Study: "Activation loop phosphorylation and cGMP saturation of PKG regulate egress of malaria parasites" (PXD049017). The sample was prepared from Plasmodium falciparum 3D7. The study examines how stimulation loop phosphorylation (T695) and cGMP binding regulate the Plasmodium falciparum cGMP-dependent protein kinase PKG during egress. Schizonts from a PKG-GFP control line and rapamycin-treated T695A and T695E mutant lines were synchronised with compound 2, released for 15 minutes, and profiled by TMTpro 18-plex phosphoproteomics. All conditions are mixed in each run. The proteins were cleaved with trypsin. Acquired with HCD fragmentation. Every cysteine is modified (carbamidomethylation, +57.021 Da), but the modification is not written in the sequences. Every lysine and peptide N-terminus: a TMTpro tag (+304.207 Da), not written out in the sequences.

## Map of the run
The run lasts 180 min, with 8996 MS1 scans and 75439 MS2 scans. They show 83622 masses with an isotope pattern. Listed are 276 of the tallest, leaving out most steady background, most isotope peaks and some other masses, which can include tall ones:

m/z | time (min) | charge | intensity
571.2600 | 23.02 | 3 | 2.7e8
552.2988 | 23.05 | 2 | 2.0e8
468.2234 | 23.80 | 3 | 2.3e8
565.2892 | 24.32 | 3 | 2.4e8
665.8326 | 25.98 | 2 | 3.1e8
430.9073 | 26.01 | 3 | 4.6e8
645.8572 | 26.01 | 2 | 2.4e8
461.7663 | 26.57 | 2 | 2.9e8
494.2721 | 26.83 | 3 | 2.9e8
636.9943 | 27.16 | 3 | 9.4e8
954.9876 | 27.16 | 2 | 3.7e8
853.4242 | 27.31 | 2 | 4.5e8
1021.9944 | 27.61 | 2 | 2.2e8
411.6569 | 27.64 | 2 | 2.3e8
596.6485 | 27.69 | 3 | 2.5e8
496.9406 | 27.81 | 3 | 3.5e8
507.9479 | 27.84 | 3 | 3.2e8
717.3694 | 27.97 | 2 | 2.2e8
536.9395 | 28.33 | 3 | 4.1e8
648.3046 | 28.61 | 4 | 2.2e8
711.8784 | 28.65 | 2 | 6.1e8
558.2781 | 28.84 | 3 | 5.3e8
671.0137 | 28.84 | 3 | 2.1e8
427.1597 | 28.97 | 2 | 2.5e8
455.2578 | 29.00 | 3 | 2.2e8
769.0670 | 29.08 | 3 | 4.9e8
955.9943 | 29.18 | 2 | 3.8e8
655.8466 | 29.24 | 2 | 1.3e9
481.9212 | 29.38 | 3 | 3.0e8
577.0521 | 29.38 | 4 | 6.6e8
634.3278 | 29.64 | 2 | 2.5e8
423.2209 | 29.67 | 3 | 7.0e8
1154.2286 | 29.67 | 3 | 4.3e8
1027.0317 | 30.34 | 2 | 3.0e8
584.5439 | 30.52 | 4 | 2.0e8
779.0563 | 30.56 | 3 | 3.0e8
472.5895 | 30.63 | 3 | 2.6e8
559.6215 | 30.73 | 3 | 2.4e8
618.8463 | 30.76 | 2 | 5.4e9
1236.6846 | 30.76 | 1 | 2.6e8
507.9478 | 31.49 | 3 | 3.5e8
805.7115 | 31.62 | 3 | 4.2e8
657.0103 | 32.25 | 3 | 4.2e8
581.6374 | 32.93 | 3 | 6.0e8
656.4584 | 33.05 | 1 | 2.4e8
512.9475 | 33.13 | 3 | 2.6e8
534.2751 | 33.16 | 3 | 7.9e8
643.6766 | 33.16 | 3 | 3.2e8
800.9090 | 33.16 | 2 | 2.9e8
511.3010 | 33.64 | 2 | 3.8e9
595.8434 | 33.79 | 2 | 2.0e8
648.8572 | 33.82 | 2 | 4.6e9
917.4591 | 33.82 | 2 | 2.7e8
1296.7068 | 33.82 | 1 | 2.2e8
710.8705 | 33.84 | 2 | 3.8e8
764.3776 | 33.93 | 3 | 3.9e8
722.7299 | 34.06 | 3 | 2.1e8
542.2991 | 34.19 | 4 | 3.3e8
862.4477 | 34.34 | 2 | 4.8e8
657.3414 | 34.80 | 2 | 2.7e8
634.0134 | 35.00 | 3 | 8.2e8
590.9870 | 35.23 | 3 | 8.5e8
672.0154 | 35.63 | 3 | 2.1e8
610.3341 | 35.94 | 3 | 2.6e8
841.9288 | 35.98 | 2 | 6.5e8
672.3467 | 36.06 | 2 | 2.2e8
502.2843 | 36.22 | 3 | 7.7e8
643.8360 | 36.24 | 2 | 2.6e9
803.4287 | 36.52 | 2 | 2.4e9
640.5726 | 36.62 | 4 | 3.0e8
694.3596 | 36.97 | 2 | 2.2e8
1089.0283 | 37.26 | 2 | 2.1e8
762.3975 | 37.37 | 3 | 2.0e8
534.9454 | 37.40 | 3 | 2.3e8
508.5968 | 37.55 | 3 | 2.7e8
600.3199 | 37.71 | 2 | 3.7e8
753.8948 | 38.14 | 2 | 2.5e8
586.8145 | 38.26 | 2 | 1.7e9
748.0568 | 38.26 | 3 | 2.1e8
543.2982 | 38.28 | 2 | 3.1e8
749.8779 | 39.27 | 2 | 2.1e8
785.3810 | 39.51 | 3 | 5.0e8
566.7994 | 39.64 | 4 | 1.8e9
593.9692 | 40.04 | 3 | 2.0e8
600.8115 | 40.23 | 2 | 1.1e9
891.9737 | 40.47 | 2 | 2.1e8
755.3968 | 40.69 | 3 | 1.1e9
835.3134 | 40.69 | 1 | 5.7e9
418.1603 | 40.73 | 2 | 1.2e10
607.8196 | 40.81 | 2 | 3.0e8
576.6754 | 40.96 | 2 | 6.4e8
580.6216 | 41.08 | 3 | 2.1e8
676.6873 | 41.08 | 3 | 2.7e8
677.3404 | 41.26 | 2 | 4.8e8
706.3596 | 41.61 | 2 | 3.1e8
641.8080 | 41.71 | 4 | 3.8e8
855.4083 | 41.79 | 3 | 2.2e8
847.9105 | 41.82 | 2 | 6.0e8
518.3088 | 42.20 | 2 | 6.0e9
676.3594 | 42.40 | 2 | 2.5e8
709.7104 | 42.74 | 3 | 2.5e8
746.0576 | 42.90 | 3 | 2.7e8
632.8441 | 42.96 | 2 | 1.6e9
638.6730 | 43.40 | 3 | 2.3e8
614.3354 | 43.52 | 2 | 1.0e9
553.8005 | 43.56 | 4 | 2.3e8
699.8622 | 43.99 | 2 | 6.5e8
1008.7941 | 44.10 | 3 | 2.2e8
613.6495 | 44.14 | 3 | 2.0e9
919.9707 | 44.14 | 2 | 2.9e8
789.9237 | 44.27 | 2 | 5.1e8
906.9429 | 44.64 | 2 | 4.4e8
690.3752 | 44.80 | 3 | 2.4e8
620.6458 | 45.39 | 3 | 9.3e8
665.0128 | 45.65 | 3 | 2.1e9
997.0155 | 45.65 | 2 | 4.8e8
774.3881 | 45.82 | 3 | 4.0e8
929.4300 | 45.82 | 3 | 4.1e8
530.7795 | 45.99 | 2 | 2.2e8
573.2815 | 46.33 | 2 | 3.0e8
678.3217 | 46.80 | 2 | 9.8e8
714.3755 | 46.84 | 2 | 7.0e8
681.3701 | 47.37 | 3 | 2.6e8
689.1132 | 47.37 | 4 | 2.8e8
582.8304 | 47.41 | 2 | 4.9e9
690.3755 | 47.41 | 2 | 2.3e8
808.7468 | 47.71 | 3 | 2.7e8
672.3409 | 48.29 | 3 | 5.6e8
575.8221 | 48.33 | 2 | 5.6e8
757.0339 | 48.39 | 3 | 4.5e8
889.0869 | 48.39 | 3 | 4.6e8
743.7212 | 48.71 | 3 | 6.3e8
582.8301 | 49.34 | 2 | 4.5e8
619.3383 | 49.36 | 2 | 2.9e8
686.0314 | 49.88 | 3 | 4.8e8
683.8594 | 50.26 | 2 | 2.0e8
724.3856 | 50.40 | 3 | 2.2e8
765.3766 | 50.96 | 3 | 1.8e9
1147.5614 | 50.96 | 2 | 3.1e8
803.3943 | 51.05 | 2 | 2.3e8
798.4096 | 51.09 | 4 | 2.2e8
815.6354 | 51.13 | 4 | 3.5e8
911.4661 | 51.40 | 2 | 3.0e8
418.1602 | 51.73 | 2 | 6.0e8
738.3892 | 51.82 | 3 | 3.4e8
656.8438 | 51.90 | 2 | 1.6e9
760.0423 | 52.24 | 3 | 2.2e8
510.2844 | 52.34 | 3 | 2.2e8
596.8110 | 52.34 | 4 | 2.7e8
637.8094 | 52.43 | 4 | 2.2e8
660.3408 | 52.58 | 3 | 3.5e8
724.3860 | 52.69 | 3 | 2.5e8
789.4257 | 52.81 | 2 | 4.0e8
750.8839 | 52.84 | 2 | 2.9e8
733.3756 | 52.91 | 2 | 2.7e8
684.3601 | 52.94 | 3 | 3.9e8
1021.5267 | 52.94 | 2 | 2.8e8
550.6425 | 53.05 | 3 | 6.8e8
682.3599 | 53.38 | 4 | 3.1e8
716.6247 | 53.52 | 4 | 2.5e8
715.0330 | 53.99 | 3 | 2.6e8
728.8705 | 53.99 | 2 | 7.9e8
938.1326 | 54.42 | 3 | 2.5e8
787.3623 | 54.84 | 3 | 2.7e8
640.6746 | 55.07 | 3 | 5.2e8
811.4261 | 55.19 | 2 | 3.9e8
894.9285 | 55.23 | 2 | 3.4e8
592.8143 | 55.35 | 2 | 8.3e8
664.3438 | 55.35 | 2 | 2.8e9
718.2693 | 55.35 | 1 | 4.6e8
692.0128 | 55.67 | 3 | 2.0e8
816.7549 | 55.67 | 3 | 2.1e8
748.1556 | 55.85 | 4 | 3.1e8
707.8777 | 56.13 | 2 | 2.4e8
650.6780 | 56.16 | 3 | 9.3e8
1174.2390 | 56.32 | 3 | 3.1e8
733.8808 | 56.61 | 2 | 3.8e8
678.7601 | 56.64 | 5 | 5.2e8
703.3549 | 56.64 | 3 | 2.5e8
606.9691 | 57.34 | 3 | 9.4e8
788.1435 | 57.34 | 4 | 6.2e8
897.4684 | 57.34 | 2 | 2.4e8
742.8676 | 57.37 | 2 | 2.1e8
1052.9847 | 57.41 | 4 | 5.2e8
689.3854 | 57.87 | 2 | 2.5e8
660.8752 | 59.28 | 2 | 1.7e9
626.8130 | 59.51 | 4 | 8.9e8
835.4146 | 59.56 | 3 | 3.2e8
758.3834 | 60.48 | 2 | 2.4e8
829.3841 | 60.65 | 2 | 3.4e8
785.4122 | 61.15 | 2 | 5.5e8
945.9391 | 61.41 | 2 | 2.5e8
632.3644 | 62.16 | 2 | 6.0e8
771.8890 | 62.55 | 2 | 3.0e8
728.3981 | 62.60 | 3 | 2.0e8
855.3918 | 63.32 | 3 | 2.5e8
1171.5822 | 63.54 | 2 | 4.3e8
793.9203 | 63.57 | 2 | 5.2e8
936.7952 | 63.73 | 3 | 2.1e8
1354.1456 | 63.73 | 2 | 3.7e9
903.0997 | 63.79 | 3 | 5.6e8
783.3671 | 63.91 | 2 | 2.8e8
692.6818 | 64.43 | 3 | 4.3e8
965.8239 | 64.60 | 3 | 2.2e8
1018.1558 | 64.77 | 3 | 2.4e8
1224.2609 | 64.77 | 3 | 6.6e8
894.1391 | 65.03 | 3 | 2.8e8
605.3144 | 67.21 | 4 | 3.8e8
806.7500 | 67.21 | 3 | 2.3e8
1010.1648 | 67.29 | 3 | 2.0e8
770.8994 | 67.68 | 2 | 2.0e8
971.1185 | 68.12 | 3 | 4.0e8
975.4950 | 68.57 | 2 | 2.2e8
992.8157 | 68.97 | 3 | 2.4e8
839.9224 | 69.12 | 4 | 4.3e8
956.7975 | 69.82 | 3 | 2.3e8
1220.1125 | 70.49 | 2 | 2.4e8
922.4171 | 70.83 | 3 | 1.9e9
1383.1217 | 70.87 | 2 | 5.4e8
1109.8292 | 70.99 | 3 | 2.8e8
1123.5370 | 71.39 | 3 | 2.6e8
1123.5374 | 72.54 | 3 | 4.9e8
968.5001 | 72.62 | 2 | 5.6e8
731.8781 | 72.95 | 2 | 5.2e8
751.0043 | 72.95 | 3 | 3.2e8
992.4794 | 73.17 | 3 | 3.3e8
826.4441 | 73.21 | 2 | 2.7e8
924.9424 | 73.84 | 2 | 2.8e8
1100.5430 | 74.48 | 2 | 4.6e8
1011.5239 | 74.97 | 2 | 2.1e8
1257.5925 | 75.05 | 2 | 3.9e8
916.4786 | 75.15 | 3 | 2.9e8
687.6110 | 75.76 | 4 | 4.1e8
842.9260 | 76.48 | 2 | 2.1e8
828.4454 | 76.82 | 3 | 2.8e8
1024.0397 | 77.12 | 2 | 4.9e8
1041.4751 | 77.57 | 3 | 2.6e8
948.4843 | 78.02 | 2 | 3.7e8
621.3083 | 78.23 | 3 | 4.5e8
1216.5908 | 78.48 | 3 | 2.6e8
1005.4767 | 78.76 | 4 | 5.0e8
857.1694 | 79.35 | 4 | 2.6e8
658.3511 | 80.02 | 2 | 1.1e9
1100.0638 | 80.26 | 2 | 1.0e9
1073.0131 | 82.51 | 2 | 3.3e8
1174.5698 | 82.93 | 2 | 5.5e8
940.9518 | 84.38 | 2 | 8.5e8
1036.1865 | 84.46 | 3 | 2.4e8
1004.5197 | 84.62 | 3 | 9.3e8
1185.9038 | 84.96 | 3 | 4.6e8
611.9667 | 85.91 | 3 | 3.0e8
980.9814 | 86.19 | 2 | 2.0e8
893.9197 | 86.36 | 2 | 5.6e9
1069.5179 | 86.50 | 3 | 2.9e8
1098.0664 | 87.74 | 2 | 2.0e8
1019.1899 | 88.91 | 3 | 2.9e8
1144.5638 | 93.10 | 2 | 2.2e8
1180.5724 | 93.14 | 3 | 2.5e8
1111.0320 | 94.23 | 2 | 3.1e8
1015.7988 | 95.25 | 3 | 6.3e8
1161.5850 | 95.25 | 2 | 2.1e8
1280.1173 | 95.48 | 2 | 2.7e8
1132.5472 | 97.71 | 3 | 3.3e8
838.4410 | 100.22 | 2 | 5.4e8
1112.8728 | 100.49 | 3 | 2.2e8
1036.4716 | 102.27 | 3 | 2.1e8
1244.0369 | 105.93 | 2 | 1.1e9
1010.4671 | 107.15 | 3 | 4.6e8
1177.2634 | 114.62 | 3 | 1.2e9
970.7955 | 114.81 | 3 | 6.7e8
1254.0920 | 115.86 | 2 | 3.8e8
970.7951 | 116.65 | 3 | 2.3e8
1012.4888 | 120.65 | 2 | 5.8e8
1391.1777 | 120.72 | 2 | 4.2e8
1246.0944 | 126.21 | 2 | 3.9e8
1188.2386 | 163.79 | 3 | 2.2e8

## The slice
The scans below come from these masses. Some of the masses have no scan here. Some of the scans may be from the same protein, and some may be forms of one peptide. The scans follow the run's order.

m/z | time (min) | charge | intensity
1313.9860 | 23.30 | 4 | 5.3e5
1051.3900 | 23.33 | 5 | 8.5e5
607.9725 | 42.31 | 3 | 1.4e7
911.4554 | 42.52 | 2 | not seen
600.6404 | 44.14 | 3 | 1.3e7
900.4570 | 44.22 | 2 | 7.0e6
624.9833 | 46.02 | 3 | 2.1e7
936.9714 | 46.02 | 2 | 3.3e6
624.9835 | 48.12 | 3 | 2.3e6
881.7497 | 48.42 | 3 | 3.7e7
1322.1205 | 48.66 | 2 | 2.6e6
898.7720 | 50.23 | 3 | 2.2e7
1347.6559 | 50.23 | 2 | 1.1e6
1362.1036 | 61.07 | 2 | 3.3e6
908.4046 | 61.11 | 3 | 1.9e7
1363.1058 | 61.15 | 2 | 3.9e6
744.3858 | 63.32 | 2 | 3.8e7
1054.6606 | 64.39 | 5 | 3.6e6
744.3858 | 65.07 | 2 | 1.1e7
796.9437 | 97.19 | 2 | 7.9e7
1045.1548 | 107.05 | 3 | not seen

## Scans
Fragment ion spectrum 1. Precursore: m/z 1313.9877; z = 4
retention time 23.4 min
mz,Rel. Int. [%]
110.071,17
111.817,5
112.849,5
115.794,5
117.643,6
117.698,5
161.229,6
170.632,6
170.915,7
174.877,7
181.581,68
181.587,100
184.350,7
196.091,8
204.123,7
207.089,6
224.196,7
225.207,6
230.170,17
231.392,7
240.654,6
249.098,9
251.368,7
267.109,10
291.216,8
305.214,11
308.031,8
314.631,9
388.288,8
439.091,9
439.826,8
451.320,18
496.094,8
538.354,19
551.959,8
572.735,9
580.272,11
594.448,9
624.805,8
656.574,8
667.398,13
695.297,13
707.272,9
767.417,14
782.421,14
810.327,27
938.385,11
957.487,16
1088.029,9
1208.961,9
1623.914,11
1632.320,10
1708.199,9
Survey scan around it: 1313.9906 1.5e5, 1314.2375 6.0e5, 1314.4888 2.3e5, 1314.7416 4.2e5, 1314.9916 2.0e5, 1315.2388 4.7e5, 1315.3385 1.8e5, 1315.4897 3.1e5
Possible sequences: {"CDDDQHS(+79.97)ENQEHECDNDQHS(+79.97)ENQEHECDNEQNDESK": "90%"}
From: Plasmodium RESA N-terminal domain-containing protein (PF3D7_0831400, C0H4Z7)
Fragment matches:
* 110.071 = H immonium
* 305.214 = tag ion
* 451.320 = y1
* 538.354 = y2
* 572.735 = b7-H3PO4++
* 580.272 = b2
* 667.398 = y3
* 695.297 = b3
* 782.421 = y4
* 810.327 = b4
* 938.385 = b5

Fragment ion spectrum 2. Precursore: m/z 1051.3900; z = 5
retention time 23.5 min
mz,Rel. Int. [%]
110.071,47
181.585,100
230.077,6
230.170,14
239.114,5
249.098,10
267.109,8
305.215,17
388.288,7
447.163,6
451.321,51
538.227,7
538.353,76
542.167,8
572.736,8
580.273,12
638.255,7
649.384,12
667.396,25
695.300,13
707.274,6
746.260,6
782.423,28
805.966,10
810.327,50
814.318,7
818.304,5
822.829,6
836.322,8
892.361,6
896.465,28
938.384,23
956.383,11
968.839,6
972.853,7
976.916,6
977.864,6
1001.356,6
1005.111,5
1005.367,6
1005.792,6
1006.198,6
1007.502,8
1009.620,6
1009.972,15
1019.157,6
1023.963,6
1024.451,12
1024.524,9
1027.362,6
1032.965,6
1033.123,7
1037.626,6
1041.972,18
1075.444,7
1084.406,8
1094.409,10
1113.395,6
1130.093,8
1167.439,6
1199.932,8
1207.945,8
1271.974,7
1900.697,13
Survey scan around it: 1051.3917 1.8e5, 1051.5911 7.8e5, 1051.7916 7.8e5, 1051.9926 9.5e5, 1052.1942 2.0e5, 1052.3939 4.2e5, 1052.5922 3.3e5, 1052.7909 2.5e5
The same neutral mass as scan 1, at another charge and at about the same time. Shared peaks include scan 1's b2, b3, b4, b5, y1, y2, y3 and y4.
Possible sequences: {"CDDDQHS(+79.97)ENQEHECDNDQHS(+79.97)ENQEHECDNEQNDESK": "90%"}
From: Plasmodium RESA N-terminal domain-containing protein (PF3D7_0831400, C0H4Z7)
Fragment matches:
* 110.071 = H immonium
* 230.077 = internal DN
* 239.114 = internal EH-CO
* 249.098 = internal EH-H2O
* 267.109 = internal EH
* 305.215 = tag ion
* 451.321 = y1
* 538.227 = b6++
* 538.353 = y2
* 542.167 = internal HECD
* 572.736 = b7-H3PO4++
* 580.273 = b2
* 649.384 = y3-H2O
* 667.396 = y3
* 695.300 = b3
* 782.423 = y4
* 810.327 = b4
* 822.829 = b11-H3PO4++
* 896.465 = y5
* 938.384 = b5
* 1007.502 = y6-NH3
* 1024.524 = y6
* 1075.444 = b6
* 1207.945 = b17-H3PO4++
* 1271.974 = b18-H3PO4++

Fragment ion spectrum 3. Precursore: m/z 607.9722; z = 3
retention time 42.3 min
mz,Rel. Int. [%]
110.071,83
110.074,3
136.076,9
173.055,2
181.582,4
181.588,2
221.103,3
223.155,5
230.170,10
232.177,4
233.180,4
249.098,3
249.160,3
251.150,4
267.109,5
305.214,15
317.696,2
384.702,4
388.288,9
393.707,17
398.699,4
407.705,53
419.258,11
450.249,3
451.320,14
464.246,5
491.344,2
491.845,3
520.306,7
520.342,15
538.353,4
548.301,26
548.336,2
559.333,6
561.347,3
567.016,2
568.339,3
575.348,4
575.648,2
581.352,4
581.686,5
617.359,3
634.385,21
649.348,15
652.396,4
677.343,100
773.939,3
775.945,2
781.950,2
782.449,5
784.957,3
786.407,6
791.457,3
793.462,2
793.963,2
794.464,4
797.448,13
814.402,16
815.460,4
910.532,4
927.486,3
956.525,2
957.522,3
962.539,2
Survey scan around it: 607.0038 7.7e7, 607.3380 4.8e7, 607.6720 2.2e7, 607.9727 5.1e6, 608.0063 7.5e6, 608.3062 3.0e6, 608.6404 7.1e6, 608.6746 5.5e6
Possible sequences: {"NEEHLYNS(+79.97)K": "99%"}
From: Basal complex transmembrane protein 1 (PF3D7_0611600, C6KSW1)
Fragment matches:
* 110.071 = H immonium
* 136.076 = Y immonium
* 223.155 = internal HL-CO
* 249.098 = internal EH-H2O
* 251.150 = internal HL
* 267.109 = internal EH
* 305.214 = tag ion
* 317.696 = y3-H3PO4++
* 398.699 = b4-H2O++
* 407.705 = b4++
* 419.258 = b1
* 451.320 = y1
* 464.246 = b5++
* 520.306 = a2
* 520.342 = y2-H3PO4
* 548.301 = b2
* 634.385 = y3-H3PO4
* 649.348 = a3
* 677.343 = b3
* 786.407 = a4
* 797.448 = y4-H3PO4
* 814.402 = b4
* 910.532 = y5-H3PO4
* 927.486 = b5

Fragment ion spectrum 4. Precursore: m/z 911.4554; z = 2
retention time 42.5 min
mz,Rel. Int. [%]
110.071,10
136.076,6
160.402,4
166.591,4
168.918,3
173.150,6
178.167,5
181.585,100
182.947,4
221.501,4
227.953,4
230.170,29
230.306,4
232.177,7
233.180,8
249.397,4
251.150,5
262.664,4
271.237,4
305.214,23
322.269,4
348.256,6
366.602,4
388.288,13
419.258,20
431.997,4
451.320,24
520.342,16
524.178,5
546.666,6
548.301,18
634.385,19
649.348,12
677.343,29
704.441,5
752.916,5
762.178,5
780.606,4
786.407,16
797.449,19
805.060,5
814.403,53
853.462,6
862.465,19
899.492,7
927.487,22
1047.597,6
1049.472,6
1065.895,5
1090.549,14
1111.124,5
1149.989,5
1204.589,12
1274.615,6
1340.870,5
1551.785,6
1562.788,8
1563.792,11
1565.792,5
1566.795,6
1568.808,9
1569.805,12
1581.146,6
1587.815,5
The same neutral mass as scan 3, at another charge and at about the same time. Recurring here: scan 3's b1, b2, b3, b4, b5 and y1.
Possible sequences: {"NEEHLYNS(+79.97)K": "99%"}
From: Basal complex transmembrane protein 1 (PF3D7_0611600, C6KSW1)
Fragment matches:
* 110.071 = H immonium
* 136.076 = Y immonium
* 251.150 = internal HL
* 305.214 = tag ion
* 419.258 = b1
* 451.320 = y1
* 520.342 = y2-H3PO4
* 548.301 = b2
* 634.385 = y3-H3PO4
* 649.348 = a3
* 677.343 = b3
* 786.407 = a4
* 797.449 = y4-H3PO4
* 814.403 = b4
* 862.465 = precursor-H3PO4++
* 899.492 = a5
* 927.487 = b5
* 1047.597 = y6-H3PO4
* 1090.549 = b6
* 1204.589 = b7
* 1274.615 = y7

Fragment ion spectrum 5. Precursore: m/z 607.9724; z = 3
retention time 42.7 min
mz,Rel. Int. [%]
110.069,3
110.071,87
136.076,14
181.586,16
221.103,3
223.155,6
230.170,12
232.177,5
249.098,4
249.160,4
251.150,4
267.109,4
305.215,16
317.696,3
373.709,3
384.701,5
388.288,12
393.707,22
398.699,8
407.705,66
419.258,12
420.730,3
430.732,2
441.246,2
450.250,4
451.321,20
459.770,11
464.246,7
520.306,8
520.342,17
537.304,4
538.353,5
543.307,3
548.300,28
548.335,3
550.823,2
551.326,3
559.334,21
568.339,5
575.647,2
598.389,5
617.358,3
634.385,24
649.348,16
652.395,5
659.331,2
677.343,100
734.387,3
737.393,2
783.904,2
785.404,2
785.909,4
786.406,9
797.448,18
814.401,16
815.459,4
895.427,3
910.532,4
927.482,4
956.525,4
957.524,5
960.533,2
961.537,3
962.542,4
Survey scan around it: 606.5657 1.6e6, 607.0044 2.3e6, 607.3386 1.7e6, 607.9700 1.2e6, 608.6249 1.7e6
Same precursor as scan 3 and at about the same time. The peaks in common include that scan's b1, b2, b3, b4, b4++, b5, b5++ and y1.
Possible sequences: {"NEEHLYNS(+79.97)K": "99%"}
From: Basal complex transmembrane protein 1 (PF3D7_0611600, C6KSW1)
Fragment matches:
* 110.071 = H immonium
* 136.076 = Y immonium
* 223.155 = internal HL-CO
* 249.098 = internal EH-H2O
* 251.150 = internal HL
* 267.109 = internal EH
* 305.215 = tag ion
* 317.696 = y3-H3PO4++
* 398.699 = b4-H2O++
* 407.705 = b4++
* 419.258 = b1
* 451.321 = y1
* 464.246 = b5++
* 520.306 = a2
* 520.342 = y2-H3PO4
* 548.300 = b2
* 634.385 = y3-H3PO4
* 649.348 = a3
* 659.331 = b3-H2O
* 677.343 = b3
* 786.406 = a4
* 797.448 = y4-H3PO4
* 814.401 = b4
* 895.427 = y4
* 910.532 = y5-H3PO4
* 927.482 = b5

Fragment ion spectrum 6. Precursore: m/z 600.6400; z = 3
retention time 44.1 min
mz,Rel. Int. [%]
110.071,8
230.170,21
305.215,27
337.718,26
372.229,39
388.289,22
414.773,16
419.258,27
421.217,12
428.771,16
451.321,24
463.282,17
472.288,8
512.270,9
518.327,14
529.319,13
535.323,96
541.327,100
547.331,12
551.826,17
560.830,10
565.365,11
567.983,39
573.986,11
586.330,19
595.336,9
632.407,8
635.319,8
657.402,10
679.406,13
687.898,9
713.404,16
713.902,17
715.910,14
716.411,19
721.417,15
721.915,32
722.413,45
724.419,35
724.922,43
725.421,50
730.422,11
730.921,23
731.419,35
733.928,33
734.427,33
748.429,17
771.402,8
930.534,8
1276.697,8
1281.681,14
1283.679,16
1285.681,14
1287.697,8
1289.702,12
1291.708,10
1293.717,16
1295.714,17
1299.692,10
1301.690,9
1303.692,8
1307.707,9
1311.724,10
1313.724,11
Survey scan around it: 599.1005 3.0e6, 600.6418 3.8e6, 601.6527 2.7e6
Possible sequences: {"NVRS(+79.97)LS(+79.97)NNK": "99%"}
From: Basal complex transmembrane protein 1 (PF3D7_0611600, C6KSW1)
Fragment matches:
* 305.215 = tag ion
* 337.718 = b3++
* 372.229 = b4-H3PO4++
* 419.258 = b1
* 421.217 = b4++
* 428.771 = b5-H3PO4++
* 451.321 = y1
* 512.270 = b6-H3PO4++
* 518.327 = b2
* 565.365 = y2
* 567.983 = precursor-H3PO4+++
* 657.402 = b3-NH3
* 679.406 = y3
* 748.429 = y4-H3PO4
* 1283.679 = y8-H3PO4

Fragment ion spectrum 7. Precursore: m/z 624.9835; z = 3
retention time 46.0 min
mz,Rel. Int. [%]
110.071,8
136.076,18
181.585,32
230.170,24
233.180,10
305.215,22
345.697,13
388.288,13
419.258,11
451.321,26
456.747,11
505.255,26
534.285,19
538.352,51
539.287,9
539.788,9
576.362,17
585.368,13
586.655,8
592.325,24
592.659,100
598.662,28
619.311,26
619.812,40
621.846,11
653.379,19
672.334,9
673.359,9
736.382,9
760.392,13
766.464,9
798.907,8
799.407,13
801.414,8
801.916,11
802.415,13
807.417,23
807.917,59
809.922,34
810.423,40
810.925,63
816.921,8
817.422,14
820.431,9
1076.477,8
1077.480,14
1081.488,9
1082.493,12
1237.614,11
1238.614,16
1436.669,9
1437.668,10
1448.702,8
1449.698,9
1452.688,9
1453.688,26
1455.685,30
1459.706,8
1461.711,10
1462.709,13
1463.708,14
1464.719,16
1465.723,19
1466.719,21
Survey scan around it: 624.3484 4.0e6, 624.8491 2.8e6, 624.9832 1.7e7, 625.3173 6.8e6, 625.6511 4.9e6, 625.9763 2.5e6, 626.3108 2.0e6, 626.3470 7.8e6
Possible sequences: {"NDRSYS(+79.97)LDSK": "95%"}
From: Basal complex transmembrane protein 1 (PF3D7_0611600, C6KSW1)
Fragment matches:
* 136.076 = Y immonium
* 305.215 = tag ion
* 345.697 = b3++
* 419.258 = b1
* 451.321 = y1
* 505.255 = b6-H3PO4++
* 534.285 = b2
* 538.352 = y2
* 592.325 = precursor-H3PO4+++
* 619.311 = precursor-NH3+++
* 653.379 = y3
* 673.359 = b3-NH3
* 760.392 = b4-NH3
* 766.464 = y4
* 1237.614 = b8-H3PO4
* 1238.614 = b8-H3PO4 M+1
* 1436.669 = y9-H2O
* 1437.668 = y9-NH3

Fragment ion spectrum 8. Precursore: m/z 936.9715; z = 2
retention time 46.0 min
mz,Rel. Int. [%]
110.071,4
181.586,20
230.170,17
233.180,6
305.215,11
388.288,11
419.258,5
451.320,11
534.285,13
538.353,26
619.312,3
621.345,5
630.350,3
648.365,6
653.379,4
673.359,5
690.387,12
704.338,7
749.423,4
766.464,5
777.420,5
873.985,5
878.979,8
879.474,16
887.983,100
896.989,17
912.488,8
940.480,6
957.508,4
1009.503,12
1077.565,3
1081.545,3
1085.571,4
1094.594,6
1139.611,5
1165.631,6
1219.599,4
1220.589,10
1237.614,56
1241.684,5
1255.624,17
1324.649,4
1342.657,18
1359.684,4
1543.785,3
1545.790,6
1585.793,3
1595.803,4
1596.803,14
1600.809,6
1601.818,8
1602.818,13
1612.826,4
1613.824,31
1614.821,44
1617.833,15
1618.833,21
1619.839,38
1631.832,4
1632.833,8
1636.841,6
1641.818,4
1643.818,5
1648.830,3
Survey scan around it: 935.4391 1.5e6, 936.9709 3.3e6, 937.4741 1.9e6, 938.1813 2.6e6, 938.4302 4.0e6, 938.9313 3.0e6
Same neutral mass as scan 7, at another charge and at about the same time. Recurring here: scan 7's b1, b2, y1, y2, y3 and y4.
Possible sequences: {"NDRSYS(+79.97)LDSK": "99%"}
From: Basal complex transmembrane protein 1 (PF3D7_0611600, C6KSW1)
Fragment matches:
* 305.215 = tag ion
* 419.258 = b1
* 451.320 = y1
* 534.285 = b2
* 538.353 = y2
* 619.312 = b8-H3PO4++
* 621.345 = y8-H3PO4++
* 653.379 = y3
* 673.359 = b3-NH3
* 690.387 = b3
* 749.423 = a4
* 766.464 = y4
* 777.420 = b4
* 887.983 = precursor-H3PO4++
* 912.488 = a5
* 940.480 = b5
* 1009.503 = b6-H3PO4
* 1237.614 = b8-H3PO4
* 1241.684 = y8-H3PO4
* 1324.649 = b9-H3PO4

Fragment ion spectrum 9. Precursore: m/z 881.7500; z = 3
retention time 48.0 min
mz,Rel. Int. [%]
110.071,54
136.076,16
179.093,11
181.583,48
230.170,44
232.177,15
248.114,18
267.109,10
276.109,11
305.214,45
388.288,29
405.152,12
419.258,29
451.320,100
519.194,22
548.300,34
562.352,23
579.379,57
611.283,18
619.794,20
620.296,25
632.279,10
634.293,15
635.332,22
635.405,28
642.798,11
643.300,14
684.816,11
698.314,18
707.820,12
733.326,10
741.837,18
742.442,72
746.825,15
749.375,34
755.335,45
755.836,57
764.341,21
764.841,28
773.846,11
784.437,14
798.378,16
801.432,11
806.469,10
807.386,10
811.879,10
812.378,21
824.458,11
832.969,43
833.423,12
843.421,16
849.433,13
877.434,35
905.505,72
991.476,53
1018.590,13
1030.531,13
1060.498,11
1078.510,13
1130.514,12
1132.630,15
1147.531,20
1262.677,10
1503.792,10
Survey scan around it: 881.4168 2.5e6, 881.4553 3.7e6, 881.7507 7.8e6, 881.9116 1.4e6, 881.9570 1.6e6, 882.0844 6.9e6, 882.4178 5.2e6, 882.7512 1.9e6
Possible sequences: {"NESNQNSS(+79.97)HENIYYQK": "90%", "NESNQNS(+79.97)SHENIYYQK": "5%"}
Positional isomers that this scan does not fully resolve.
From: Basal complex transmembrane protein 1 (PF3D7_0611600, C6KSW1)
Fragment matches, assuming the first:
* 110.071 = H immonium
* 136.076 = Y immonium
* 267.109 = internal HE
* 305.214 = tag ion
* 419.258 = b1
* 451.320 = y1
* 548.300 = b2
* 562.352 = y2-NH3
* 579.379 = y2
* 635.332 = b3
* 642.798 = b9-H3PO4++
* 643.300 = b9-H3PO4++ M+1
* 742.442 = y3
* 749.375 = b4
* 764.341 = b11-H3PO4++
* 764.841 = b11-H3PO4++ M+1
* 849.433 = a5
* 877.434 = b5
* 905.505 = y4
* 991.476 = b6
* 1018.590 = y5
* 1060.498 = b7-H2O
* 1078.510 = b7
* 1132.630 = y6
* 1147.531 = b8-H3PO4

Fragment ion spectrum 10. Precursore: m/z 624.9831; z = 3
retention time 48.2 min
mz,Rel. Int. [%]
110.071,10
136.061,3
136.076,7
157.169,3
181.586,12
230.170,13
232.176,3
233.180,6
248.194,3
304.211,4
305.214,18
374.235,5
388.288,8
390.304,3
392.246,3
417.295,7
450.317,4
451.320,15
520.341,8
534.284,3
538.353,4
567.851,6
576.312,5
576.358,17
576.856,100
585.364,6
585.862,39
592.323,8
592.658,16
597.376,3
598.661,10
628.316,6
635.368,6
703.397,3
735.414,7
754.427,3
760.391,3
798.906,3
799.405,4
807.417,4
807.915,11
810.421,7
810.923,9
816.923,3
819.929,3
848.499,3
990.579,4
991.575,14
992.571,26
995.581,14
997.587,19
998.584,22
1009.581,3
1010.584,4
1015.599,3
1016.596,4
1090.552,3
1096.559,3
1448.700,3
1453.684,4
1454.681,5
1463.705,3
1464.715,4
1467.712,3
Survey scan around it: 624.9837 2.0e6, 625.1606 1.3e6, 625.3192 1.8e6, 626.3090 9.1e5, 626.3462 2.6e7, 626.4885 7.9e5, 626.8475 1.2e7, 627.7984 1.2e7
Possible sequences: {"NDRSYSLDS(+79.97)K": "60%", "NDRSY(+79.97)SLDSK": "15%", "NDRSYS(+79.97)LDSK": "15%"}
Positional isomers that this scan does not fully resolve.
From: Basal complex transmembrane protein 1 (PF3D7_0611600, C6KSW1)
Fragment matches, assuming the first:
* 136.076 = Y immonium
* 305.214 = tag ion
* 451.320 = y1
* 520.341 = y2-H3PO4
* 534.284 = b2
* 592.323 = precursor-H3PO4+++
* 592.658 = precursor-H3PO4+++ M+1
* 628.316 = b8++
* 635.368 = y3-H3PO4
* 760.391 = b4-NH3
* 1454.681 = y9

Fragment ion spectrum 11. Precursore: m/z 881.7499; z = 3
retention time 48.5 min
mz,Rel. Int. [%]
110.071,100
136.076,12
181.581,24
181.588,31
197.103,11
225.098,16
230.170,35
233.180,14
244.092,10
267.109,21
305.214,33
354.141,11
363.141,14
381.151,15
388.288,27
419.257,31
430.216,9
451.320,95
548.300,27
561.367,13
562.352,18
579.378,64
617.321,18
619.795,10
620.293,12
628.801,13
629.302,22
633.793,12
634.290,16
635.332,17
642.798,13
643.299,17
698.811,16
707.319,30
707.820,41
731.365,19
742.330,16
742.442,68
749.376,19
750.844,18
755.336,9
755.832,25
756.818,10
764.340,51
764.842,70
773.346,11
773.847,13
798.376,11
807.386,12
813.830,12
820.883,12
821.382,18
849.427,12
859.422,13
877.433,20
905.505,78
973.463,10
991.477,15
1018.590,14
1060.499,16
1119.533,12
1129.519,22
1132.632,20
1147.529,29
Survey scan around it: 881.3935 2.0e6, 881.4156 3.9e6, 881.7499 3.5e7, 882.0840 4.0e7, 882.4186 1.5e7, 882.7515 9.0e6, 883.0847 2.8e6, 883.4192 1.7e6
The same precursor as scan 9 and at about the same time. A modification may sit on another residue here, which would move the fragments between the two sites. Shared peaks include that scan's b5, b6, y1, y2, y3, y4, y5 and y6.
Possible sequences: {"NESNQNS(+79.97)SHENIYYQK": "70%", "NESNQNSS(+79.97)HENIYYQK": "30%"}
Positional isomers that this scan does not fully resolve.
From: Basal complex transmembrane protein 1 (PF3D7_0611600, C6KSW1)
Fragment matches, assuming the first:
* 110.071 = H immonium
* 136.076 = Y immonium
* 197.103 = internal SH-CO
* 225.098 = internal SH
* 244.092 = internal EN
* 267.109 = internal HE
* 305.214 = tag ion
* 354.141 = internal SHE
* 363.141 = internal HEN-H2O
* 381.151 = internal HEN
* 419.257 = b1
* 451.320 = y1
* 548.300 = b2
* 561.367 = y2-H2O
* 562.352 = y2-NH3
* 579.378 = y2
* 617.321 = b3-H2O
* 635.332 = b3
* 642.798 = b9-H3PO4++
* 643.299 = b9-H3PO4++ M+1
* 707.319 = b10-H3PO4++
* 707.820 = b10-H3PO4++ M+1
* 731.365 = b4-H2O
* 742.330 = y15+++
* 742.442 = y3
* 749.376 = b4
* 764.340 = b11-H3PO4++
* 764.842 = b11-H3PO4++ M+1
* 820.883 = b12-H3PO4++
* 821.382 = b12-H3PO4++ M+1
* 859.422 = b5-H2O
* 877.433 = b5
* 905.505 = y4
* 973.463 = b6-H2O
* 991.477 = b6
* 1018.590 = y5
* 1060.499 = b7-H3PO4
* 1132.632 = y6
* 1147.529 = b8-H3PO4

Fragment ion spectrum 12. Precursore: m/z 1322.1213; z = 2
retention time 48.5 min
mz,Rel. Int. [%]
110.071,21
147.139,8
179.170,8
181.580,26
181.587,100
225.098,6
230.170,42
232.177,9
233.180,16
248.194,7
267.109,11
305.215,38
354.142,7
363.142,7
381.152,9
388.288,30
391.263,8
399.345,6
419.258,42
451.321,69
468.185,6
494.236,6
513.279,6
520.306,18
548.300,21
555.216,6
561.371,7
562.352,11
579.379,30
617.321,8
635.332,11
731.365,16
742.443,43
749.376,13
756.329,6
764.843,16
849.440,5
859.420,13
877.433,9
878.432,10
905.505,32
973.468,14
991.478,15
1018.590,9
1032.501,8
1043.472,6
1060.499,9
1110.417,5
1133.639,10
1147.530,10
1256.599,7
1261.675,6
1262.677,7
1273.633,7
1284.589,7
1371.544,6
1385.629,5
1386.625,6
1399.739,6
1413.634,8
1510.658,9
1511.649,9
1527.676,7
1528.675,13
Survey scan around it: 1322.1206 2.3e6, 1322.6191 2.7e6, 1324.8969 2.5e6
The same neutral mass as scan 9, in a different charge state and at about the same time. A modification may sit on another residue here, which would move the fragments between the two sites. Recurring here: that scan's b4, b5, b6, y1, y2, y3, y4 and y5.
Possible sequences: {"NESNQNS(+79.97)SHENIYYQK": "65%", "NESNQNSS(+79.97)HENIYYQK": "30%"}
Positional isomers that this scan does not fully resolve.
From: Basal complex transmembrane protein 1 (PF3D7_0611600, C6KSW1)
Fragment matches, assuming the first:
* 110.071 = H immonium
* 225.098 = internal SH
* 267.109 = internal HE
* 305.215 = tag ion
* 354.142 = internal SHE
* 363.142 = internal HEN-H2O
* 381.152 = internal HEN
* 391.263 = a1
* 419.258 = b1
* 451.321 = y1
* 468.185 = internal SHEN
* 494.236 = internal HENI
* 520.306 = a2
* 548.300 = b2
* 561.371 = y2-H2O
* 562.352 = y2-NH3
* 579.379 = y2
* 617.321 = b3-H2O
* 635.332 = b3
* 731.365 = b4-H2O
* 742.443 = y3
* 749.376 = b4
* 849.440 = a5
* 859.420 = b5-H2O
* 877.433 = b5
* 905.505 = y4
* 973.468 = b6-H2O
* 991.478 = b6
* 1018.590 = y5
* 1060.499 = b7-H3PO4
* 1147.530 = b8-H3PO4
* 1261.675 = y7
* 1262.677 = y7 M+1
* 1284.589 = b9-H3PO4
* 1413.634 = b10-H3PO4
* 1527.676 = b11-H3PO4
* 1528.675 = b11-H3PO4 M+1

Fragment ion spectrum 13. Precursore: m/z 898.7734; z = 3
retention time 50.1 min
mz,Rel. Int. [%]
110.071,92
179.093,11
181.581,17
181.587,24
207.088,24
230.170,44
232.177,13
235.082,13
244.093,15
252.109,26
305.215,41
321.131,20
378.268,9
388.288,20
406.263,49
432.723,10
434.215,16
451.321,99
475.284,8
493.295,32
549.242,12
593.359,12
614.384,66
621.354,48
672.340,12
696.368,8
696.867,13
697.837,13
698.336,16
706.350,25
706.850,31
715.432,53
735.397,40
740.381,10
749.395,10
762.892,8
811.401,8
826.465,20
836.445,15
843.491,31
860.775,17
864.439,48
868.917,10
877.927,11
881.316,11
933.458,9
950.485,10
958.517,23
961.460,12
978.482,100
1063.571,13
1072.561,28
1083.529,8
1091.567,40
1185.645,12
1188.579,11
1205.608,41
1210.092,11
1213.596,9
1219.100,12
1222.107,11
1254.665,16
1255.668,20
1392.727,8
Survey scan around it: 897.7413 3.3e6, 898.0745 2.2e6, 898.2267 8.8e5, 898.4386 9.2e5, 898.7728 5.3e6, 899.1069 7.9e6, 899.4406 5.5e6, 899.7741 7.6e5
Possible sequences: {"TSQNENINHS(+79.97)LNDQTYK": "99%"}
From: Basal complex transmembrane protein 1 (PF3D7_0611600, C6KSW1)
Fragment matches:
* 110.071 = H immonium
* 244.093 = internal NE
* 252.109 = internal NH
* 305.215 = tag ion
* 378.268 = a1
* 406.263 = b1
* 451.321 = y1
* 475.284 = b2-H2O
* 493.295 = b2
* 593.359 = a3
* 614.384 = y2
* 621.354 = b3
* 696.368 = y9-H3PO4++
* 696.867 = y9-H3PO4++ M+1
* 706.350 = b10-H3PO4++
* 706.850 = b10-H3PO4++ M+1
* 715.432 = y3
* 735.397 = b4
* 762.892 = b11-H3PO4++
* 826.465 = y4-NH3
* 836.445 = a5
* 843.491 = y4
* 864.439 = b5
* 950.485 = a6
* 958.517 = y5
* 961.460 = b6-NH3
* 978.482 = b6
* 1063.571 = a7
* 1072.561 = y6
* 1091.567 = b7
* 1185.645 = y7
* 1188.579 = b8-NH3
* 1205.608 = b8
* 1254.665 = y8-H3PO4
* 1255.668 = y8-H3PO4 M+1

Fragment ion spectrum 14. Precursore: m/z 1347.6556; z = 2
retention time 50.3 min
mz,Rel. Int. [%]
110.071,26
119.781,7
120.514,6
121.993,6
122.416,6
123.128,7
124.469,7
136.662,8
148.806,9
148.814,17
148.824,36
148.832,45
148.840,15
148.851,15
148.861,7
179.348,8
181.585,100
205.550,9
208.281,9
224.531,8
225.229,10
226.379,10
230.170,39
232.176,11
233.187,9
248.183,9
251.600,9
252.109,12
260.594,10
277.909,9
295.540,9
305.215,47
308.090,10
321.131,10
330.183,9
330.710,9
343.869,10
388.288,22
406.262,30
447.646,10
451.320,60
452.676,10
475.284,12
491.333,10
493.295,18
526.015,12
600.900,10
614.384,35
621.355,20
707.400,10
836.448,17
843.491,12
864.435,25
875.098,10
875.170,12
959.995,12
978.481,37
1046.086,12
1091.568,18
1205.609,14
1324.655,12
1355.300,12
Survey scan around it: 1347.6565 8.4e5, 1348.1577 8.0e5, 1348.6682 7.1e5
The same neutral mass as scan 13, in a different charge state and at about the same time. Recurring here: that scan's b3, b5, b6, b7, b8, y1, y2 and y4.
Possible sequences: {"TSQNENINHS(+79.97)LNDQTYK": "98%"}
From: Basal complex transmembrane protein 1 (PF3D7_0611600, C6KSW1)
Fragment matches:
* 110.071 = H immonium
* 305.215 = tag ion
* 406.262 = b1
* 451.320 = y1
* 475.284 = b2-H2O
* 493.295 = b2
* 614.384 = y2
* 621.355 = b3
* 836.448 = a5
* 843.491 = y4
* 864.435 = b5
* 978.481 = b6
* 1091.568 = b7
* 1205.609 = b8
* 1324.655 = b9-H2O

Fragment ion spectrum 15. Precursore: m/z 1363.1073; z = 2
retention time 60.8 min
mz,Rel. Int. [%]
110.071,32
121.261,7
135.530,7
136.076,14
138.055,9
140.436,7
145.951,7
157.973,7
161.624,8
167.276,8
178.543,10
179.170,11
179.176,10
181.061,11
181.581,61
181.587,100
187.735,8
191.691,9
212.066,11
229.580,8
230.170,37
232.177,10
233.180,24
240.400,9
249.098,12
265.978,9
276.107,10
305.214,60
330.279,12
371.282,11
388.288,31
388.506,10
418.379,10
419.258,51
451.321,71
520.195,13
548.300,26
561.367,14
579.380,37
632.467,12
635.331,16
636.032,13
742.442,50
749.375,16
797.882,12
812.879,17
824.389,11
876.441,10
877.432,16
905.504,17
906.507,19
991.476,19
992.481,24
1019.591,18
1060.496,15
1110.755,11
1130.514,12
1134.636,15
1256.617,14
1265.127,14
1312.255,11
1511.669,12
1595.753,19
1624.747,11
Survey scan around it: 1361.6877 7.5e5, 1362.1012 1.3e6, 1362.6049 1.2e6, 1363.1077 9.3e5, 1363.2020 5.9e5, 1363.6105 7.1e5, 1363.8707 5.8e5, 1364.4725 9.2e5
Possible sequences: {"NESNQNS(+79.97)S(+79.97)HENIYYQK isolated at M+2": "95%"}
From: Basal complex transmembrane protein 1 (PF3D7_0611600, C6KSW1)
Fragment matches:
* 110.071 = H immonium
* 136.076 = Y immonium
* 305.214 = tag ion
* 419.258 = b1
* 451.321 = y1
* 548.300 = b2
* 561.367 = y2-H2O
* 579.380 = y2
* 635.331 = b3
* 742.442 = y3
* 749.375 = b4
* 877.432 = b5
* 905.504 = y4
* 906.507 = y4 M+1
* 991.476 = b6
* 992.481 = b6 M+1
* 1060.496 = b7-H3PO4

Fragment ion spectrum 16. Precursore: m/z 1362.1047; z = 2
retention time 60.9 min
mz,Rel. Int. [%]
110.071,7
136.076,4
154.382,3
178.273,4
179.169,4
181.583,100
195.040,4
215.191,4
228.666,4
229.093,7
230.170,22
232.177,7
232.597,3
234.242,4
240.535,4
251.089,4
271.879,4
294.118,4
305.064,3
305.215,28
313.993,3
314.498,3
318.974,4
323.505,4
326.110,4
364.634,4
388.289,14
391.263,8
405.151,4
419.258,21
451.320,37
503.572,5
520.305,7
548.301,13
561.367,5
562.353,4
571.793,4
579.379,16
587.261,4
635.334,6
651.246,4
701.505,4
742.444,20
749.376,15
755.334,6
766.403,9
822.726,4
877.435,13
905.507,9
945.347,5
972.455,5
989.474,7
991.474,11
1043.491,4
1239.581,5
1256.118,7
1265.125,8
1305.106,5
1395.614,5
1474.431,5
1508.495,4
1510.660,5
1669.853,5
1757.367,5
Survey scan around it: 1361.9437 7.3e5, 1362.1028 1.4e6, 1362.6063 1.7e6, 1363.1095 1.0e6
Relative to scan 9, this peptide measures about 79.97 Da heavier. Recurring here: scan 9's b3, b4, b5, b6, y1, y2, y3 and y4.
Possible sequences: {"NESNQNS(+79.97)S(+79.97)HENIYYQK": "98%"}
From: Basal complex transmembrane protein 1 (PF3D7_0611600, C6KSW1)
Fragment matches:
* 110.071 = H immonium
* 136.076 = Y immonium
* 305.215 = tag ion
* 391.263 = a1
* 419.258 = b1
* 451.320 = y1
* 520.305 = a2
* 548.301 = b2
* 561.367 = y2-H2O
* 562.353 = y2-NH3
* 579.379 = y2
* 635.334 = b3
* 742.444 = y3
* 749.376 = b4
* 877.435 = b5
* 905.507 = y4
* 991.474 = b6

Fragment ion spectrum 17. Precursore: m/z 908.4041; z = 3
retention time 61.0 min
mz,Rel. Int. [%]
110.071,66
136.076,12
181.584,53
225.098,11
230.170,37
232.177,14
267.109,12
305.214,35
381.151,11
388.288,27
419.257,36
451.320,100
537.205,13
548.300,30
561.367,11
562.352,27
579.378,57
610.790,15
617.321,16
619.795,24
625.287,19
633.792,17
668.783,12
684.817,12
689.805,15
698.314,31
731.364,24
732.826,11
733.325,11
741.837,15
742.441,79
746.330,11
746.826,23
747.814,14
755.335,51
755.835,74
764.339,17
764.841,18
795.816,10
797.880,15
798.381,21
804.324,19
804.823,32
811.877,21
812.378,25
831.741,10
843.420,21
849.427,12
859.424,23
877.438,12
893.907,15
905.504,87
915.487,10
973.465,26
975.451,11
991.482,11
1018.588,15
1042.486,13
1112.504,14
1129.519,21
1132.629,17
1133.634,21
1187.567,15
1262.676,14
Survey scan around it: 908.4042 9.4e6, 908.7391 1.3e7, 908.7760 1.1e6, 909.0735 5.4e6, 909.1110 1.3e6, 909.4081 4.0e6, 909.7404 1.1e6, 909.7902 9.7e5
Possible sequences: {"NES(+79.97)NQNSS(+79.97)HENIYYQK": "45%", "NES(+79.97)NQNS(+79.97)SHENIYYQK": "30%", "NESNQNS(+79.97)S(+79.97)HENIYYQK": "20%"}
Positional isomers that this scan does not fully resolve.
From: Basal complex transmembrane protein 1 (PF3D7_0611600, C6KSW1)
Fragment matches, assuming the first:
* 110.071 = H immonium
* 136.076 = Y immonium
* 267.109 = internal HE
* 305.214 = tag ion
* 381.151 = internal HEN
* 419.257 = b1
* 451.320 = y1
* 548.300 = b2
* 561.367 = y2-H2O
* 562.352 = y2-NH3
* 579.378 = y2
* 617.321 = b3-H3PO4
* 731.364 = b4-H3PO4
* 742.441 = y3
* 804.324 = b11-H3PO4++
* 804.823 = b11-H3PO4++ M+1
* 859.424 = b5-H3PO4
* 905.504 = y4
* 973.465 = b6-H3PO4
* 1018.588 = y5
* 1132.629 = y6
* 1133.634 = y6 M+1

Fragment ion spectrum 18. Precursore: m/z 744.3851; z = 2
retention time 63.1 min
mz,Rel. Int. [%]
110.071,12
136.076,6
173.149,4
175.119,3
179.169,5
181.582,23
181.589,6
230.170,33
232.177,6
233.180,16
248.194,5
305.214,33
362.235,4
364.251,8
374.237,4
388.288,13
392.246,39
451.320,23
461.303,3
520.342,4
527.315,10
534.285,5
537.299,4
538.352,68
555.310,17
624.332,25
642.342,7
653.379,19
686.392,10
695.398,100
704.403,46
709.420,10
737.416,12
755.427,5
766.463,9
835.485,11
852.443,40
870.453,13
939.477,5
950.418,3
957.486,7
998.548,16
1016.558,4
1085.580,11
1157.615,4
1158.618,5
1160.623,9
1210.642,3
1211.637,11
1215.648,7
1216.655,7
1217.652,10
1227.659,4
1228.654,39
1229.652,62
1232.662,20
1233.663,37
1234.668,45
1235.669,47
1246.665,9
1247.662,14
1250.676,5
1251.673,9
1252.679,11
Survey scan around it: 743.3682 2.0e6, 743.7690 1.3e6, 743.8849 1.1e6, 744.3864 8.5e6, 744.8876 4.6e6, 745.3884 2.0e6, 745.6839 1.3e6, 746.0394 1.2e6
Relative to scan 8, this peptide measures about 385.17 Da lighter. Recurring here: that scan's y1, y2, y3 and y4. Shifted by that mass: scan 8's b4 to 392.246 (b1 here), b5 to 555.310 (b2 here).
Possible sequences: {"SYS(+79.97)LDSK": "99%"}
From: Basal complex transmembrane protein 1 (PF3D7_0611600, C6KSW1)
Fragment matches:
* 136.076 = Y immonium
* 305.214 = tag ion
* 364.251 = a1
* 392.246 = b1
* 451.320 = y1
* 520.342 = y2-H2O
* 527.315 = a2
* 537.299 = b2-H2O
* 538.352 = y2
* 555.310 = b2
* 624.332 = b3-H3PO4
* 653.379 = y3
* 695.398 = precursor-H3PO4++
* 737.416 = b4-H3PO4
* 766.463 = y4
* 835.485 = y5-H3PO4
* 852.443 = b5-H3PO4
* 939.477 = b6-H3PO4
* 950.418 = b5
* 998.548 = y6-H3PO4

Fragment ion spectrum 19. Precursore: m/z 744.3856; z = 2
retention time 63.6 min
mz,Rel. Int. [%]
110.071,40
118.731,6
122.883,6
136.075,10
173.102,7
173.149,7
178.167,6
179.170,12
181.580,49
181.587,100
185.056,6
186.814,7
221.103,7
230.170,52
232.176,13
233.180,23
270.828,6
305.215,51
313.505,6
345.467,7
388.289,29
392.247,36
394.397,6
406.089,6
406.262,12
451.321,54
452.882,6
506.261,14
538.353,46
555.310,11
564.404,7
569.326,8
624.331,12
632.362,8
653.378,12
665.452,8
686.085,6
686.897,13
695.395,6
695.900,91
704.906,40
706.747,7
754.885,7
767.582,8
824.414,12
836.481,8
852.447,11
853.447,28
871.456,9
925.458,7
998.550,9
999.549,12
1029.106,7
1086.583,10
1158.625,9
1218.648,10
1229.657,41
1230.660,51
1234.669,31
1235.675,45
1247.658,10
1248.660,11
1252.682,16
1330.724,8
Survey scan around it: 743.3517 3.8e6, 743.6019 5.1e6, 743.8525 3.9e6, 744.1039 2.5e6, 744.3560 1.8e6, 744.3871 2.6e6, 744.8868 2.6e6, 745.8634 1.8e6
Same precursor as scan 18 and at about the same time. The peaks in common include that scan's b1, b2, y1, y2 and y3.
Possible sequences: {"SYS(+79.97)LDSK": "99%"}
From: Basal complex transmembrane protein 1 (PF3D7_0611600, C6KSW1)
Fragment matches:
* 136.075 = Y immonium
* 305.215 = tag ion
* 392.247 = b1
* 451.321 = y1
* 538.353 = y2
* 555.310 = b2
* 624.331 = b3-H3PO4
* 653.378 = y3
* 695.395 = precursor-H3PO4++
* 852.447 = b5-H3PO4
* 998.550 = y6-H3PO4

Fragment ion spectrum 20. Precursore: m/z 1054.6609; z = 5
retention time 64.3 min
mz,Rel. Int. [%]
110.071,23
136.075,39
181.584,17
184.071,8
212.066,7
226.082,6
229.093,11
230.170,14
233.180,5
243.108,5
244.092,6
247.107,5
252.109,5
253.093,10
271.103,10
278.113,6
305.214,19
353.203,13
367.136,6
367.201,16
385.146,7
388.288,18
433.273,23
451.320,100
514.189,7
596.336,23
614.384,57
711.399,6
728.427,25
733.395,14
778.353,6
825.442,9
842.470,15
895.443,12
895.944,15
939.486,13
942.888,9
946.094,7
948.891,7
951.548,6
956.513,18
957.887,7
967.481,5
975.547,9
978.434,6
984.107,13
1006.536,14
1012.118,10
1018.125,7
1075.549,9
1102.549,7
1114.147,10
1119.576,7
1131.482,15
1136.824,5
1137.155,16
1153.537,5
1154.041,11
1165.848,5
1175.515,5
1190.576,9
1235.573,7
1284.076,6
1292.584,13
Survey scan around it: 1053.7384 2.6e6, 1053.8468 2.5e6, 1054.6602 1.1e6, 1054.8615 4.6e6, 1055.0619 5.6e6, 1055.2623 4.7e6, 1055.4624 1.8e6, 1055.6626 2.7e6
Possible sequences: {"QYHINDDTLRNDSNNSNYDHNNTCES(+79.97)INSSNEYNNNYK": "25%", "QYHINDDTLRNDSNNSNYDHNNTCESINS(+79.97)SNEYNNNYK": "25%", "QYHINDDTLRNDSNNSNYDHNNTCESINSS(+79.97)NEYNNNYK": "25%", "QYHINDDTLRNDSNNSNYDHNNT(+79.97)CESINSSNEYNNNYK": "15%"}
Positional isomers that this scan does not fully resolve.
From: Basal complex transmembrane protein 1 (PF3D7_0611600, C6KSW1)
Fragment matches, assuming the first:
* 110.071 = H immonium
* 136.075 = Y immonium
* 226.082 = internal NE-H2O
* 229.093 = internal NN
* 244.092 = internal NE
* 252.109 = internal HN
* 253.093 = internal DH
* 278.113 = internal NY
* 305.214 = tag ion
* 367.136 = internal DHN
* 367.201 = b3++
* 433.273 = b1
* 451.320 = y1
* 596.336 = b2
* 614.384 = y2
* 711.399 = y3-NH3
* 728.427 = y3
* 733.395 = b3
* 825.442 = y4-NH3
* 842.470 = y4
* 895.443 = b12++
* 895.944 = b12++ M+1
* 939.486 = y5-NH3
* 956.513 = y5
* 1075.549 = b6
* 1102.549 = y6-NH3
* 1119.576 = y6
* 1153.537 = b17++
* 1154.041 = b17++ M+1
* 1190.576 = b7
* 1284.076 = b19-NH3++
* 1292.584 = b19++

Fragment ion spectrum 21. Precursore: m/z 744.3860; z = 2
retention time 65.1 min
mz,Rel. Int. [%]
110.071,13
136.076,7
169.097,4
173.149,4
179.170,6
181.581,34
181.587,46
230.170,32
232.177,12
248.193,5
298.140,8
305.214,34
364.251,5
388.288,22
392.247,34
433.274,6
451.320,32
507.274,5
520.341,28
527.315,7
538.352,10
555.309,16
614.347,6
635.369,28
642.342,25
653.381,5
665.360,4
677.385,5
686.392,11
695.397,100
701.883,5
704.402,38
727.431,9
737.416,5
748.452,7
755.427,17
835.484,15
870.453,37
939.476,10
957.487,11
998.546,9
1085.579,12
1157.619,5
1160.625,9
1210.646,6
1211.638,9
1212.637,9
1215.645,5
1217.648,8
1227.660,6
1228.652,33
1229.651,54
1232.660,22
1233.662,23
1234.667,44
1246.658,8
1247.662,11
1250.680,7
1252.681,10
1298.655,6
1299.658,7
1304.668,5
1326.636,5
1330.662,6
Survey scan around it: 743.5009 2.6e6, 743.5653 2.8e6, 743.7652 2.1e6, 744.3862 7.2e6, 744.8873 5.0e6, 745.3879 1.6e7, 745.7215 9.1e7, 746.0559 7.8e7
Same precursor as scan 19, but 2 min later. A modification may sit on another residue here, which would move the fragments between the two sites. Recurring here: that scan's b1, b2 and y1.
Possible sequences: {"SYSLDS(+79.97)K": "99%"}
From: Basal complex transmembrane protein 1 (PF3D7_0611600, C6KSW1)
Fragment matches:
* 136.076 = Y immonium
* 305.214 = tag ion
* 364.251 = a1
* 392.247 = b1
* 451.320 = y1
* 520.341 = y2-H3PO4
* 527.315 = a2
* 555.309 = b2
* 614.347 = a3
* 635.369 = y3-H3PO4
* 642.342 = b3
* 695.397 = precursor-H3PO4++
* 727.431 = a4
* 737.416 = b4-H2O
* 748.452 = y4-H3PO4
* 755.427 = b4
* 835.484 = y5-H3PO4
* 870.453 = b5
* 939.476 = b6-H3PO4
* 998.546 = y6-H3PO4

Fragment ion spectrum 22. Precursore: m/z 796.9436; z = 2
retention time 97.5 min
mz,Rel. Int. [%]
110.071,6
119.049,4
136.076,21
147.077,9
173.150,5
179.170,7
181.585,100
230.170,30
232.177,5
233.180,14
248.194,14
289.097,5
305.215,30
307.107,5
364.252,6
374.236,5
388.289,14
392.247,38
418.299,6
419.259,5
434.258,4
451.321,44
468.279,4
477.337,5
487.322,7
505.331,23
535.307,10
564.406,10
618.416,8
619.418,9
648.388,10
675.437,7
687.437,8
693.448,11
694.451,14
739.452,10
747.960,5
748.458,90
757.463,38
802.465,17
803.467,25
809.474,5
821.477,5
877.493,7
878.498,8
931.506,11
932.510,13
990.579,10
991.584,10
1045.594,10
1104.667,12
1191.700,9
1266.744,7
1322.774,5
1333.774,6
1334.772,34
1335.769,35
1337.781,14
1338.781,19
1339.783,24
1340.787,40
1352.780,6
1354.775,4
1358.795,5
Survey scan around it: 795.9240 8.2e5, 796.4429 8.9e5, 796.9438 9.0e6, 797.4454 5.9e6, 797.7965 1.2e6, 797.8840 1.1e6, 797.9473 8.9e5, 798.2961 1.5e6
Possible sequences: {"SIIS(+79.97)DELK": "99%"}
From: Basal complex transmembrane protein 1 (PF3D7_0611600, C6KSW1)
Fragment matches:
* 305.215 = tag ion
* 364.252 = a1
* 392.247 = b1
* 451.321 = y1
* 477.337 = a2
* 487.322 = b2-H2O
* 505.331 = b2
* 564.406 = y2
* 618.416 = b3
* 675.437 = y3-H2O
* 687.437 = b4-H3PO4
* 693.448 = y3
* 747.960 = precursor-H3PO4++
* 802.465 = b5-H3PO4
* 877.493 = y5-H3PO4
* 878.498 = y5-H3PO4 M+1
* 931.506 = b6-H3PO4
* 932.510 = b6-H3PO4 M+1
* 990.579 = y6-H3PO4
* 991.584 = y6-H3PO4 M+1

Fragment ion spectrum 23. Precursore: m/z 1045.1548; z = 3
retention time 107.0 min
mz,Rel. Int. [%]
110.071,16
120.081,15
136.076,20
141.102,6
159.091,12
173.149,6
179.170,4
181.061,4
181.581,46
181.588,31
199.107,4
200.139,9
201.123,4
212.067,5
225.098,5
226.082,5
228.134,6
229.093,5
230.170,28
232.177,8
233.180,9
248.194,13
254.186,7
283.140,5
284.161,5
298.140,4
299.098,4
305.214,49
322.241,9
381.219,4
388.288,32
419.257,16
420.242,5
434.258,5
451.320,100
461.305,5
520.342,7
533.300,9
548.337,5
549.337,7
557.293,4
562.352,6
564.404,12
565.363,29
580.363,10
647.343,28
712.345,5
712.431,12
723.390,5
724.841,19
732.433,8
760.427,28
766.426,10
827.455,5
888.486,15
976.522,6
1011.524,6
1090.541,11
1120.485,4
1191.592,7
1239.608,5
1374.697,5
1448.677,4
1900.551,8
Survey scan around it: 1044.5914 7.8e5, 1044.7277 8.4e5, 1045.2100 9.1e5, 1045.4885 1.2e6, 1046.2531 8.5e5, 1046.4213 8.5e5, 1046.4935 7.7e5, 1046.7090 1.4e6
Possible sequences: {"NNNIQSDTLS(+79.97)VNINNS(+79.97)NDFNK": "75%", "NNNIQSDT(+79.97)LS(+79.97)VNINNSNDFNK": "15%"}
Positional isomers that this scan does not fully resolve.
From: Basal complex transmembrane protein 1 (PF3D7_0611600, C6KSW1)
Fragment matches, assuming the first:
* 120.081 = F immonium
* 305.214 = tag ion
* 419.257 = b1
* 451.320 = y1
* 533.300 = b2
* 548.337 = y2-NH3
* 565.363 = y2
* 647.343 = b3
* 712.431 = y3
* 732.433 = a4
* 760.427 = b4
* 827.455 = y4
* 888.486 = b5
* 1090.541 = b7
* 1191.592 = b8

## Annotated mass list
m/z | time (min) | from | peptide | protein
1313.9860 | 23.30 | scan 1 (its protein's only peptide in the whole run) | CDDDQHS(+79.97)ENQEHECDNDQHS(+79.97)ENQEHECDNEQNDESK | Plasmodium RESA N-terminal domain-containing protein (C0H4Z7) (rests on one peptide)
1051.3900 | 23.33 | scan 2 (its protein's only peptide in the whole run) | CDDDQHS(+79.97)ENQEHECDNDQHS(+79.97)ENQEHECDNEQNDESK | Plasmodium RESA N-terminal domain-containing protein (C0H4Z7) (rests on one peptide)
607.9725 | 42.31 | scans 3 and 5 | NEEHLYNS(+79.97)K | Basal complex transmembrane protein 1 (C6KSW1)
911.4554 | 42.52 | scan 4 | NEEHLYNS(+79.97)K | Basal complex transmembrane protein 1 (C6KSW1)
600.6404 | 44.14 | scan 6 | NVRS(+79.97)LS(+79.97)NNK | Basal complex transmembrane protein 1 (C6KSW1)
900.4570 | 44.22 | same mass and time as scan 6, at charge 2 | NVRS(+79.97)LS(+79.97)NNK | Basal complex transmembrane protein 1 (C6KSW1)
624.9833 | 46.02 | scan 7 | NDRSYS(+79.97)LDSK | Basal complex transmembrane protein 1 (C6KSW1)
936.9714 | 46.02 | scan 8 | NDRSYS(+79.97)LDSK | Basal complex transmembrane protein 1 (C6KSW1)
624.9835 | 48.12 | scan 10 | NDRSYSLDS(+79.97)K (site uncertain) | Basal complex transmembrane protein 1 (C6KSW1)
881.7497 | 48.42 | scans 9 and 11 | NESNQNSS(+79.97)HENIYYQK (site uncertain) | Basal complex transmembrane protein 1 (C6KSW1)
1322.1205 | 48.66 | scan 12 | NESNQNS(+79.97)SHENIYYQK (site uncertain) | Basal complex transmembrane protein 1 (C6KSW1)
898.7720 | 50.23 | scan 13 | TSQNENINHS(+79.97)LNDQTYK | Basal complex transmembrane protein 1 (C6KSW1)
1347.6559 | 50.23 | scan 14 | TSQNENINHS(+79.97)LNDQTYK | Basal complex transmembrane protein 1 (C6KSW1)
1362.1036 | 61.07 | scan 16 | NESNQNS(+79.97)S(+79.97)HENIYYQK | Basal complex transmembrane protein 1 (C6KSW1)
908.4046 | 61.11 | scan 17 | NES(+79.97)NQNSS(+79.97)HENIYYQK (site uncertain) | Basal complex transmembrane protein 1 (C6KSW1)
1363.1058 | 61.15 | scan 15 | NESNQNS(+79.97)S(+79.97)HENIYYQK isolated at M+2 | Basal complex transmembrane protein 1 (C6KSW1)
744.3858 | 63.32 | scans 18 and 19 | SYS(+79.97)LDSK | Basal complex transmembrane protein 1 (C6KSW1)
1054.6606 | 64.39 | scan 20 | QYHINDDTLRNDSNNSNYDHNNTCES(+79.97)INSSNEYNNNYK (site uncertain) | Basal complex transmembrane protein 1 (C6KSW1)
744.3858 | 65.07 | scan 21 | SYSLDS(+79.97)K | Basal complex transmembrane protein 1 (C6KSW1)
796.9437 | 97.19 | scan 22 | SIIS(+79.97)DELK | Basal complex transmembrane protein 1 (C6KSW1)
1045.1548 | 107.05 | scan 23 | NNNIQSDTLS(+79.97)VNINNS(+79.97)NDFNK (site uncertain) | Basal complex transmembrane protein 1 (C6KSW1)

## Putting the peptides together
- Scans 3, 4, 5, 6, 7, 8, 9, 10, 11, 12, 13, 14, 15, 16, 17, 18, 19, 20, 21, 22 and 23: 9 peptides of Basal complex transmembrane protein 1 (PF3D7_0611600, C6KSW1). These scans cover residues 7-27, 76-84, 179-187, 243-280, 352-369, 395-410 and 412-428 of its 650 residues.